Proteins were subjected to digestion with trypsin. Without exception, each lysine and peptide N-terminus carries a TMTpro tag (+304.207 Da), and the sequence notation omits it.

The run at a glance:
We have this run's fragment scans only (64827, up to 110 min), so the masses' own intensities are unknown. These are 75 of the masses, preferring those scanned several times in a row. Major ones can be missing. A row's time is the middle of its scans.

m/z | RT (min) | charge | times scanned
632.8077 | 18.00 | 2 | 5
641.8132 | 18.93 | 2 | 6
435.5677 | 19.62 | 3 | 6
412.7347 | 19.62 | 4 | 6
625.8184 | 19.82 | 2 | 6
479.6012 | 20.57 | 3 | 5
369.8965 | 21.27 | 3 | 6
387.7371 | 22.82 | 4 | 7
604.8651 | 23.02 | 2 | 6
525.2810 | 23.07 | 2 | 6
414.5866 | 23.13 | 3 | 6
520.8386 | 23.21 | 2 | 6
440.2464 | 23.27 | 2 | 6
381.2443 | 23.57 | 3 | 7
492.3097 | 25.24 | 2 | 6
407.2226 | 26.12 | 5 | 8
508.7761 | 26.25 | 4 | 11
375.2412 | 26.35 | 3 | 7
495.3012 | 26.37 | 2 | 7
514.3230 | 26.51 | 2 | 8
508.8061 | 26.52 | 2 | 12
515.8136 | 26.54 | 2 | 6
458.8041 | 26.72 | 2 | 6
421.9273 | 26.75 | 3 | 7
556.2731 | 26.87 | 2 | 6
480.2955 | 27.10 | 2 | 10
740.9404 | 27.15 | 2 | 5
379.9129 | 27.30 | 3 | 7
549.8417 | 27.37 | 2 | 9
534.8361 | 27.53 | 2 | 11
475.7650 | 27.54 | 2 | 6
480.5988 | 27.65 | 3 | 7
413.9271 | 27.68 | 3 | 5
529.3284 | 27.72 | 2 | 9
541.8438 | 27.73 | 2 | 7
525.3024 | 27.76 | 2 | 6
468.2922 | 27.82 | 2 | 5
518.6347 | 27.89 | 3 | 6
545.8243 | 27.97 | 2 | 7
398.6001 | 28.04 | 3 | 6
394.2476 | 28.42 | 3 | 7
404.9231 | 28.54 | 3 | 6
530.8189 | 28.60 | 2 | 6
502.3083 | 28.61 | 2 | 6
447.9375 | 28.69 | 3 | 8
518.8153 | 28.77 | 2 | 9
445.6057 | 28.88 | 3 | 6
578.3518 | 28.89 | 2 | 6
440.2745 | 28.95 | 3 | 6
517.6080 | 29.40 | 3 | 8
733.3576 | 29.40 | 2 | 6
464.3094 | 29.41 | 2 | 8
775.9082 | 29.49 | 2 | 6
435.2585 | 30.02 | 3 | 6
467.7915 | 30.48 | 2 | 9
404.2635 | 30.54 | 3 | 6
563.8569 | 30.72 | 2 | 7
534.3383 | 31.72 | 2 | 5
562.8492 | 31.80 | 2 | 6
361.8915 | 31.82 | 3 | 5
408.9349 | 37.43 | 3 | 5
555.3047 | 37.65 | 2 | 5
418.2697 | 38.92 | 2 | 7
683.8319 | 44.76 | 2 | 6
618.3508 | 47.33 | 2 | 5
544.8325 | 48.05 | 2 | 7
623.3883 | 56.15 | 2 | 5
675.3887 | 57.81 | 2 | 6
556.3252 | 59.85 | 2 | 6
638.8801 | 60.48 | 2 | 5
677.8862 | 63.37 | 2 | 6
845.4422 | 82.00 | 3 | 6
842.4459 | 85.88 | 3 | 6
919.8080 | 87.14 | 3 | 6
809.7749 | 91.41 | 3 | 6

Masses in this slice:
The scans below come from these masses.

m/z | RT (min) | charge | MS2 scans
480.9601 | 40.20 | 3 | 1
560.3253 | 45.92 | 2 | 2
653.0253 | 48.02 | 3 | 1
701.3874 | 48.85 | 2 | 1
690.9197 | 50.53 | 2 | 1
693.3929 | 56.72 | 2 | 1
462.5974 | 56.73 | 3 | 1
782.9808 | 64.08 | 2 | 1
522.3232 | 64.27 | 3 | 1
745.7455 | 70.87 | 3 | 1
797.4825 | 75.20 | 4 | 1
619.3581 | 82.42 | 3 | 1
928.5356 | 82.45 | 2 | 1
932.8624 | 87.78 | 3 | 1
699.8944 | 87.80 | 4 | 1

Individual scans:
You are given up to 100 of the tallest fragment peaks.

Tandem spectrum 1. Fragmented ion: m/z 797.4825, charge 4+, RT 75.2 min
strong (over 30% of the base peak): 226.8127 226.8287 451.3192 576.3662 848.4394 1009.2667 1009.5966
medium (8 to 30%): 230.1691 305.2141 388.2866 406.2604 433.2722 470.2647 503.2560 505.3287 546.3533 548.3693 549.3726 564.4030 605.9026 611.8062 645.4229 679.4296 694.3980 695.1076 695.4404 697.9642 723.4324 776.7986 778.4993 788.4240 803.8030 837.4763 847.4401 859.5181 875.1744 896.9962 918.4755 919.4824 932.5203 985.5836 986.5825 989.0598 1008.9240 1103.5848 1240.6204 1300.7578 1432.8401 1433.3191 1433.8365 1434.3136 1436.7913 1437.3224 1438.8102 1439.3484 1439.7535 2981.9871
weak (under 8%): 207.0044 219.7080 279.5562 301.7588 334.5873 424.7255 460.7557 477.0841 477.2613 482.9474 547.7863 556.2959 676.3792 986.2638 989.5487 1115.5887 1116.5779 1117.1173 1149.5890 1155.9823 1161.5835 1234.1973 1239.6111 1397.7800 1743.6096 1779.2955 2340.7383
Assigned peaks:
305.2141: whole tag
433.2722: b1
451.3192: y1
546.3533: b2
564.4030: y2
605.9026: y5^2
645.4229: b3
679.4296: y3
695.4404: y11^3
697.9642: y7^2
776.7986: y13^3
778.4993: y4
803.8030: b14^3
859.5181: b5
875.1744: b16^3
896.9962: b11^2
932.5203: b12^2
989.0598: b13^2
1103.5848: b7
Leading candidate: QIVVDEDAKADAIKVDLK (almost certain, 99%)

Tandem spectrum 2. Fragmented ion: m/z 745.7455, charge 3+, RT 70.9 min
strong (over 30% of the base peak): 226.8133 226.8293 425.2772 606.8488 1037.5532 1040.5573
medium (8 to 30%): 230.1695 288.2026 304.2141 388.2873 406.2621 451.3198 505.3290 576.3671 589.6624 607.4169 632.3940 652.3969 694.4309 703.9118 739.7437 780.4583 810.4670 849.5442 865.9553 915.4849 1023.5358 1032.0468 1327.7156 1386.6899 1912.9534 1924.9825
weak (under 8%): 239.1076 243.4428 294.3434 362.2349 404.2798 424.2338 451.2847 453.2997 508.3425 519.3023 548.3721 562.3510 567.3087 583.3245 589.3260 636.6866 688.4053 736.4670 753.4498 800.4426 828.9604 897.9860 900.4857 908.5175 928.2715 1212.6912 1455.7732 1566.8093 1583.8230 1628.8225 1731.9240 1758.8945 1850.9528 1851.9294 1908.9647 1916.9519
Assigned peaks:
304.2141: y2^2
406.2621: b1
425.2772: y4^2
505.3290: b2
606.8488: y7^2
607.4169: y2
652.3969: b3
736.4670: y3
739.7437: p-H2O^3
780.4583: b4
849.5442: y4
865.9553: y11^2
908.5175: b5
915.4849: y12^2
1023.5358: b6
1212.6912: y7
1327.7156: y8
1386.6899: b9
1455.7732: y9
1566.8093: y10-NH3
1583.8230: y10
1628.8225: b11
Leading candidate: TVFQQDFTDIEKR (almost certain, 99%)

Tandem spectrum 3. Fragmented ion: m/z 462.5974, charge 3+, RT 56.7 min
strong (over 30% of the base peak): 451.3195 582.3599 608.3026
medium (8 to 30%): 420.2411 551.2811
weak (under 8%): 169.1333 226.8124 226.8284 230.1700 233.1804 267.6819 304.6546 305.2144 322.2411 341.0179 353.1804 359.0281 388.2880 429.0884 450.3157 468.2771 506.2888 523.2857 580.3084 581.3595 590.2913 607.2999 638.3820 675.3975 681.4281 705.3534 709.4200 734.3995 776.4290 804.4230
Assigned peaks:
305.2144: whole tag
420.2411: b1
451.3195: y1
523.2857: a2
551.2811: b2
580.3084: a3
582.3599: y2
590.2913: b3-H2O
608.3026: b3
681.4281: y3
705.3534: b4
776.4290: a5
804.4230: b5
Leading candidate: DMGPVMK (almost certain, 99%)

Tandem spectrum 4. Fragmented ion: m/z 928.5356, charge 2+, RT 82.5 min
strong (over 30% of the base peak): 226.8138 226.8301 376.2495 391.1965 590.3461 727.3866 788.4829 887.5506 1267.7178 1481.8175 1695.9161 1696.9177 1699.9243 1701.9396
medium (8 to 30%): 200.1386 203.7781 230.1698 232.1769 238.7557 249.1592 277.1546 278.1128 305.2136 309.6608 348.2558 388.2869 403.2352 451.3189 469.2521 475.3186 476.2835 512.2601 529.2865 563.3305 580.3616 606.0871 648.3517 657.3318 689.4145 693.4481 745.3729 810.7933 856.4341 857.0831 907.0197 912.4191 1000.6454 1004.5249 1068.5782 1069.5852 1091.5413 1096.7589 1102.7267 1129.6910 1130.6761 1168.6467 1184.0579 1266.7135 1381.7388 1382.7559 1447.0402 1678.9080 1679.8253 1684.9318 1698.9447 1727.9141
Assigned peaks:
305.2136: whole tag
348.2558: a1
376.2495: b1
475.3186: b2
512.2601: y4-NH3
529.2865: y4
590.3461: b3
689.4145: b4
727.3866: y6
788.4829: b5
856.4341: y7
887.5506: b6
1000.6454: b7
1068.5782: y9
1129.6910: b8
1266.7135: y11
1381.7388: y12
Leading candidate: AVDVVVLEPTPAWR (almost certain, 99%)

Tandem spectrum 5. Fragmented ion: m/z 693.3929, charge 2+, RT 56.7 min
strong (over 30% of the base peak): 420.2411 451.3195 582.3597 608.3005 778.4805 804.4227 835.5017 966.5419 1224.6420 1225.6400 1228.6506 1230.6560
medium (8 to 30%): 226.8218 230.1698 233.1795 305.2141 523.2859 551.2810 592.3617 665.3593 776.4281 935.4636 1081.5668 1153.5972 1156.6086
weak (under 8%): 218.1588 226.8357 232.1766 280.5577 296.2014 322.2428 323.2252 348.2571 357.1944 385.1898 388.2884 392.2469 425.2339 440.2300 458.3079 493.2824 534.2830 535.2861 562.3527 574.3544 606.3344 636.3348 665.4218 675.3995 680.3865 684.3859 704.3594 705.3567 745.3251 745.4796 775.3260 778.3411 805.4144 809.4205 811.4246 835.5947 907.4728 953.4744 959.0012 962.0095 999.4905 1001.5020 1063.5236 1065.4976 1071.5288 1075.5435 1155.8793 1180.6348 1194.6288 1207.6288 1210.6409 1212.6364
Same neutral mass as scan 3, in a different charge state and at about the same time. Recurring here: that scan's b1, b2, b3, b4, b5, y1 and y2.
Assigned peaks:
305.2141: whole tag
385.1898: internal MGPV
392.2469: a1
420.2411: b1
451.3195: y1
523.2859: a2
551.2810: b2
582.3597: y2
608.3005: b3
684.3859: p-H2O^2
705.3567: b4
776.4281: a5
778.4805: y4
804.4227: b5
835.5017: y5
907.4728: a6
935.4636: b6
966.5419: y6
Leading candidate: DMGPVMK (almost certain, 99%)

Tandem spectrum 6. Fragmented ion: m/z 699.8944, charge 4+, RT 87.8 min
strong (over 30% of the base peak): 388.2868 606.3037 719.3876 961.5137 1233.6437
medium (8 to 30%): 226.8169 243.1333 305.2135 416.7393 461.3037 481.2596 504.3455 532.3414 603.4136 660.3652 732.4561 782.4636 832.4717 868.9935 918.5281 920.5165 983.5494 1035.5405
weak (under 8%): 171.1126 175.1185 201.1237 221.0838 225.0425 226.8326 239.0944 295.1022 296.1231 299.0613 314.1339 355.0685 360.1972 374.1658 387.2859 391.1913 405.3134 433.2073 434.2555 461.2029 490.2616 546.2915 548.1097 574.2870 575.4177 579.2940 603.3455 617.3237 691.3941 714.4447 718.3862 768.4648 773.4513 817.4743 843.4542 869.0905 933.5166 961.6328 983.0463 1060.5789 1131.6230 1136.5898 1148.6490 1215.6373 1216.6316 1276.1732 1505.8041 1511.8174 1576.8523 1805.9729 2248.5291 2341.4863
Assigned peaks:
171.1126: internal VA
175.1185: y1
243.1333: internal LE
296.1231: internal PTD-H2O
305.2135: whole tag
314.1339: internal PTD
374.1658: y3-NH3
391.1913: y3
433.2073: internal DFLG
434.2555: b1
461.2029: internal PTDF
490.2616: y4
504.3455: internal AK
574.2870: internal PTDFL
603.3455: y5
603.4136: internal VAK
606.3037: b3
617.3237: y11^2
660.3652: y6
691.3941: a4
719.3876: b4
732.4561: internal EVAK
773.4513: y7
782.4636: b9^2
832.4717: b5
868.9935: y13^2
918.5281: y14^2
920.5165: y8
933.5166: a6
961.5137: b6
983.0463: y15^2
983.5494: y15^2 iso1
1035.5405: y9
1060.5789: b7
1131.6230: b8
1136.5898: y10
1215.6373: y11-H2O
1216.6316: y11-H2O iso1
1233.6437: y11
Leading candidate: EGDILEVAKPTDFLGIVSER (almost certain, 99%)

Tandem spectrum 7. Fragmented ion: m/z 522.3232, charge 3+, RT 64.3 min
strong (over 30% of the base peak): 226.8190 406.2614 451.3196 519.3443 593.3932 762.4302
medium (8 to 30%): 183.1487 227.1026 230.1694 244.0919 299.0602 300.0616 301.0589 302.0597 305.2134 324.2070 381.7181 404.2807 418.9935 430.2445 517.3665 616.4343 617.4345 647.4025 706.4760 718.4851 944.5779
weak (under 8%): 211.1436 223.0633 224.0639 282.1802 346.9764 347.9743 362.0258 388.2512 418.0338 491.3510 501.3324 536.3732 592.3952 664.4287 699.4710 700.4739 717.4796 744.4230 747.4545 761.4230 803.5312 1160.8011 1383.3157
Assigned peaks:
183.1487: internal PL-CO
211.1436: internal PL
244.0919: internal QD
282.1802: internal PLA
305.2134: whole tag
406.2614: b1
451.3196: y1
491.3510: a2
501.3324: b2-H2O
519.3443: b2
593.3932: y3
647.4025: b3
706.4760: y4
744.4230: b4-H2O
762.4302: b4
803.5312: y5
Leading candidate: TIQDPLAAK (almost certain, 99%)

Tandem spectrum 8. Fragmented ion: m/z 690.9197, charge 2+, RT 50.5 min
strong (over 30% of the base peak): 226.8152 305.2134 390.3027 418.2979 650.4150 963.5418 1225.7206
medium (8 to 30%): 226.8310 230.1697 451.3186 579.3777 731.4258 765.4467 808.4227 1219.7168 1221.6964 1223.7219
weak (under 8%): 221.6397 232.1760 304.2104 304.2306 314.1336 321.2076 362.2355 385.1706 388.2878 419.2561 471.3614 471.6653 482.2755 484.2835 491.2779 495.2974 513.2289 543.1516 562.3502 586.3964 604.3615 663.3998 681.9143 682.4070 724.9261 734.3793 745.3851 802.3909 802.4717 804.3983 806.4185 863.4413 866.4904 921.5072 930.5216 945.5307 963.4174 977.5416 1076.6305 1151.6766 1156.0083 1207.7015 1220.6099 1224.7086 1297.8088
Assigned peaks:
305.2134: whole tag
314.1336: internal PTD
385.1706: internal PTDA
390.3027: a1
418.2979: b1
451.3186: y1
482.2755: y6^2
513.2289: internal PTDAQ
562.3502: y2-NH3
579.3777: y2
650.4150: y3
681.9143: p-H2O^2
682.4070: p-NH3^2
731.4258: b4
765.4467: y4
866.4904: y5
930.5216: b6
945.5307: y6-H2O
963.5418: y6
Leading candidate: LPTDAQK (almost certain, 99%)

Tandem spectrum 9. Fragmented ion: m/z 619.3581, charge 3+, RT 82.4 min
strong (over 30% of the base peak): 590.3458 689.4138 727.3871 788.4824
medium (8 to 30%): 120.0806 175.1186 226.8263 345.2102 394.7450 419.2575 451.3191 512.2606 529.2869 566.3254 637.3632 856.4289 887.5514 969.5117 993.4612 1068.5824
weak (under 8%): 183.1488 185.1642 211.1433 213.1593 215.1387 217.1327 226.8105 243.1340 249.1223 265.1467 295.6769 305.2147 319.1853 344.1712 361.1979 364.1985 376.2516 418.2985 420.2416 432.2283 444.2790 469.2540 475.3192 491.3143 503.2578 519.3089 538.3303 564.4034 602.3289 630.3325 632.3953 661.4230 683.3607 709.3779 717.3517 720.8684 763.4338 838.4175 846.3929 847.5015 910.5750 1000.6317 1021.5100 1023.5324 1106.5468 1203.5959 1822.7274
The same neutral mass as scan 4, at another charge and at about the same time. Shared peaks include that scan's b4, b5, b6, b7, y4, y6, y7 and y9.
Assigned peaks:
175.1186: y1
185.1642: internal VL-CO
213.1593: internal VL
215.1387: internal LE-CO
243.1340: internal LE
265.1467: y4^2
305.2147: whole tag
344.1712: y2-NH3
361.1979: y2
364.1985: y6^2
376.2516: b1
475.3192: b2
512.2606: y4-NH3
529.2869: y4
590.3458: b3
630.3325: y5
661.4230: a4
689.4138: b4
709.3779: y6-H2O
727.3871: y6
788.4824: b5
838.4175: y7-H2O
856.4289: y7
887.5514: b6
969.5117: y8
1000.6317: b7
1068.5824: y9
Leading candidate: AVDVVVLEPTPAWR (almost certain, 99%)

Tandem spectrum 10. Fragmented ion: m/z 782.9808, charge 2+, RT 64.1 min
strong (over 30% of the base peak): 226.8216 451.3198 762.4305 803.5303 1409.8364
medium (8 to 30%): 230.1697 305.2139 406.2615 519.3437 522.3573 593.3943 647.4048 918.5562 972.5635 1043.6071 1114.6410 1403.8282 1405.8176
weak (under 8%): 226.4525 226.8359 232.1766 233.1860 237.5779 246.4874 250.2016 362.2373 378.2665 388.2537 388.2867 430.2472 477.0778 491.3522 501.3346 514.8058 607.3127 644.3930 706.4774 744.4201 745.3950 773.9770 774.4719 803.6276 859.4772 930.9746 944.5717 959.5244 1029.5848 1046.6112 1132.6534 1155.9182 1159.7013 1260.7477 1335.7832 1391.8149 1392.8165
The same neutral mass as scan 7, at another charge and at about the same time. Shared peaks include scan 7's b1, b2, b3, b4, y1, y3, y4 and y5.
Assigned peaks:
305.2139: whole tag
378.2665: a1
406.2615: b1
451.3198: y1
491.3522: a2
501.3346: b2-H2O
514.8058: y7-H2O^2
519.3437: b2
522.3573: y2
593.3943: y3
647.4048: b3
706.4774: y4
744.4201: b4-H2O
762.4305: b4
773.9770: p-H2O^2
774.4719: p-NH3^2
803.5303: y5
859.4772: b5
918.5562: y6
944.5717: a6
972.5635: b6
1029.5848: y7-NH3
1043.6071: b7
1046.6112: y7
1114.6410: b8
1159.7013: y8
Leading candidate: TIQDPLAAK (almost certain, 99%)

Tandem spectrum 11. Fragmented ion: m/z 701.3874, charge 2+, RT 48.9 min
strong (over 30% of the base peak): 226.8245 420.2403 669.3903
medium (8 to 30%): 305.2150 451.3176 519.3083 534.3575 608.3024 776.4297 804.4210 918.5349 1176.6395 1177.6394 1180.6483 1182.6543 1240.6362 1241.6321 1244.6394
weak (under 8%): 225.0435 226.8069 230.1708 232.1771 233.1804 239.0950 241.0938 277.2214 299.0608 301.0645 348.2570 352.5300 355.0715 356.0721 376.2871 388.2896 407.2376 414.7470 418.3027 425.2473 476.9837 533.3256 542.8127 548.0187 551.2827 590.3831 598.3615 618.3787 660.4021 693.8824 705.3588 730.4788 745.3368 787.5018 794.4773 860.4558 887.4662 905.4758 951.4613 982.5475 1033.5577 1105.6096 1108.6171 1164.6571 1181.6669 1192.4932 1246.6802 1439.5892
Compared with scan 5, this peptide measures about 15.99 Da heavier. Recurring here: scan 5's b1, b2, b3, b4, b5 and y1. Shifted by that mass: scan 5's b6 to 951.4613, y2 to 598.3615, y4 to 794.4773, y6 to 982.5475.
Assigned peaks:
305.2150: whole tag
420.2403: b1
451.3176: y1
534.3575: y2-CH4SO
551.2827: b2
598.3615: y2
608.3024: b3
669.3903: p-CH4SO^2
705.3588: b4
730.4788: y4-CH4SO
776.4297: a5
787.5018: y5-CH4SO
794.4773: y4
804.4210: b5
887.4662: b6-CH4SO
918.5349: y6-CH4SO
951.4613: b6
982.5475: y6
Leading candidate: DMGPVM(ox)K (almost certain, 99%)

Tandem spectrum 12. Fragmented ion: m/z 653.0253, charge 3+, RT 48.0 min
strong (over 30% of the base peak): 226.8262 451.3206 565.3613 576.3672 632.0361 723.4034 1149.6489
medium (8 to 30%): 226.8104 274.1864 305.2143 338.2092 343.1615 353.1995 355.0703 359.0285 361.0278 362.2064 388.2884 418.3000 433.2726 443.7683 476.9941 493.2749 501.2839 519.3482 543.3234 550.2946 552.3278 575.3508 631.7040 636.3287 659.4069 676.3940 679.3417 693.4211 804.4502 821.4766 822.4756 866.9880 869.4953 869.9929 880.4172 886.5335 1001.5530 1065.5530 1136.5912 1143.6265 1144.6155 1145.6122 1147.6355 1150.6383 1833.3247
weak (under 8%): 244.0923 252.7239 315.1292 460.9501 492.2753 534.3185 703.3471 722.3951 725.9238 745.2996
Assigned peaks:
305.2143: whole tag
315.1292: internal QDA
343.1615: internal VQD
418.3000: b1
451.3206: y1
519.3482: b2
565.3613: y2
576.3672: b3
659.4069: b4-CH4SO
676.3940: y3-NH3
693.4211: y3
723.4034: b4
804.4502: b5-H2O
821.4766: y4
822.4756: b5
886.5335: b6-CH4SO
1001.5530: b7-CH4SO
1065.5530: b7
1136.5912: b8
Leading candidate: LTGM(ox)VQDAQQNK (almost certain, 99%)

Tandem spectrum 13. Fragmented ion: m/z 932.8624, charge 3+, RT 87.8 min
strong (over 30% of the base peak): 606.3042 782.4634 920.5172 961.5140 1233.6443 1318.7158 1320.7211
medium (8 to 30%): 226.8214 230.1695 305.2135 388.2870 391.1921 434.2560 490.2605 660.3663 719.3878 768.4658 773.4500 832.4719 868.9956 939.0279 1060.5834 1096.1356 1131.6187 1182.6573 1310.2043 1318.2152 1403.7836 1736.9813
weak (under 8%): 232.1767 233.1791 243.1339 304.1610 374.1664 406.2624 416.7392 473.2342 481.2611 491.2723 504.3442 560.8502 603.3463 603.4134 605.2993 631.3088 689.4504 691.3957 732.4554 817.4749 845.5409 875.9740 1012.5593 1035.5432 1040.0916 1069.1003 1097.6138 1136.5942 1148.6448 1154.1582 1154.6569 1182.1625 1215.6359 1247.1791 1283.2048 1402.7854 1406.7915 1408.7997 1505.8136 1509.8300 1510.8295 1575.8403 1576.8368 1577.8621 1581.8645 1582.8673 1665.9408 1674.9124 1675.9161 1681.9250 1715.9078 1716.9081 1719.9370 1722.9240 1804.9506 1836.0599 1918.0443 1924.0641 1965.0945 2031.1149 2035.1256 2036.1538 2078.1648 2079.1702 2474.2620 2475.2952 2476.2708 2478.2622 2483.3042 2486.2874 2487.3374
The same neutral mass as scan 6, in a different charge state and at about the same time. Recurring here: that scan's y5, y6, y7, y8, y9, y10, y11 and y13^2.
Assigned peaks:
243.1339: internal LE
304.1610: y2
305.2135: whole tag
374.1664: y3-NH3
391.1921: y3
406.2624: a1
434.2560: b1
473.2342: y4-NH3
490.2605: y4
491.2723: b2
504.3442: internal AK
603.3463: y5
603.4134: internal VAK
606.3042: b3
631.3088: internal PTDFLG
660.3663: y6
691.3957: a4
719.3878: b4
732.4554: internal EVAK
773.4500: y7
782.4634: b9^2
832.4719: b5
868.9956: y13^2
920.5172: y8
939.0279: b12^2
961.5140: b6
1012.5593: b13^2
1035.5432: y9
1060.5834: b7
1069.1003: b14^2
1096.1356: y17^2
1097.6138: b15^2
1131.6187: b8
1136.5942: y10
1154.1582: b16^2
1154.6569: b16^2 iso1
1182.1625: y19^2
1182.6573: y19^2 iso1
1215.6359: y11-H2O
1233.6443: y11
1665.9408: y12
1736.9813: y13
1836.0599: y14
1965.0945: y15
2078.1648: y16
2079.1702: y16 iso1
Leading candidate: EGDILEVAKPTDFLGIVSER (almost certain, 99%)

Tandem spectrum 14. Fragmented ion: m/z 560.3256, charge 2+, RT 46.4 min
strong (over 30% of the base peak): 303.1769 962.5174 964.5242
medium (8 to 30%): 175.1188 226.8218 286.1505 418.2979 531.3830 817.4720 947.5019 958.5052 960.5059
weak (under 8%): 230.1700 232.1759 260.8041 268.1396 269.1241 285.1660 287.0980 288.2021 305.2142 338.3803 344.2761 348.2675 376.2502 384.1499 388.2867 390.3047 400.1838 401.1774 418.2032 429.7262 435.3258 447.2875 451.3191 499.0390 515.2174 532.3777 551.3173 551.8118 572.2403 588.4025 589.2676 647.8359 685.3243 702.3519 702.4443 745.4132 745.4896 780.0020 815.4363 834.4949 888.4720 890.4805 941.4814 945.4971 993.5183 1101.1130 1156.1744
Assigned peaks:
175.1188: y1
285.1660: y2-H2O
286.1505: y2-NH3
287.0980: internal GND
303.1769: y2
305.2142: whole tag
390.3047: a1
400.1838: internal LGND
401.1774: y3-NH3
418.2032: y3
418.2979: b1
515.2174: y4-NH3
531.3830: b2
551.3173: p-H2O^2
551.8118: p-NH3^2
572.2403: y5-NH3
588.4025: b3
589.2676: y5
685.3243: y6-NH3
702.3519: y6
702.4443: b4
817.4720: b5
Leading candidate: LLGNDQR (almost certain, 99%)

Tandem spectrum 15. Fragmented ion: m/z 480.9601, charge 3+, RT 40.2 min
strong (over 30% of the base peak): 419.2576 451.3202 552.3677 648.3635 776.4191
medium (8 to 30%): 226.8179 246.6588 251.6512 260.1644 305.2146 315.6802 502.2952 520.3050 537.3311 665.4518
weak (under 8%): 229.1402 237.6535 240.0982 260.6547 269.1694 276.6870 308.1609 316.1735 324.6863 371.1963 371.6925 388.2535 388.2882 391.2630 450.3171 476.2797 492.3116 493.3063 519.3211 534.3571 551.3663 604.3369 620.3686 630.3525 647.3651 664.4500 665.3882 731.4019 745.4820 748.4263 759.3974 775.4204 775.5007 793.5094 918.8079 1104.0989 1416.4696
Assigned peaks:
276.6870: y2^2
305.2146: whole tag
388.2535: y4-H2O^2
391.2630: a1
419.2576: b1
451.3202: y1
492.3116: a2
502.2952: b2-H2O
520.3050: b2
534.3571: y2-H2O
552.3677: y2
620.3686: a3
630.3525: b3-H2O
648.3635: b3
665.4518: y3
748.4263: a4
759.3974: b4-NH3
775.5007: y4-H2O
776.4191: b4
793.5094: y4
Leading candidate: NTQQITK (almost certain, 99%)

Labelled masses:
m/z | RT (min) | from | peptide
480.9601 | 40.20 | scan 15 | NTQQITK
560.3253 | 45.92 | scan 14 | LLGNDQR
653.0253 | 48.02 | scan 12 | LTGM(ox)VQDAQQNK
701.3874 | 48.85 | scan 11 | DMGPVM(ox)K
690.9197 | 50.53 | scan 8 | LPTDAQK
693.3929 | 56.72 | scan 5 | DMGPVMK
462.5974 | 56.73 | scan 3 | DMGPVMK
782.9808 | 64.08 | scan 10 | TIQDPLAAK
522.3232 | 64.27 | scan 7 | TIQDPLAAK
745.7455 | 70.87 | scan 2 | TVFQQDFTDIEKR
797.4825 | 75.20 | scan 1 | QIVVDEDAKADAIKVDLK
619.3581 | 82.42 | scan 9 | AVDVVVLEPTPAWR
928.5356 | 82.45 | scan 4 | AVDVVVLEPTPAWR
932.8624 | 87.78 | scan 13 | EGDILEVAKPTDFLGIVSER
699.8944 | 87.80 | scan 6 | EGDILEVAKPTDFLGIVSER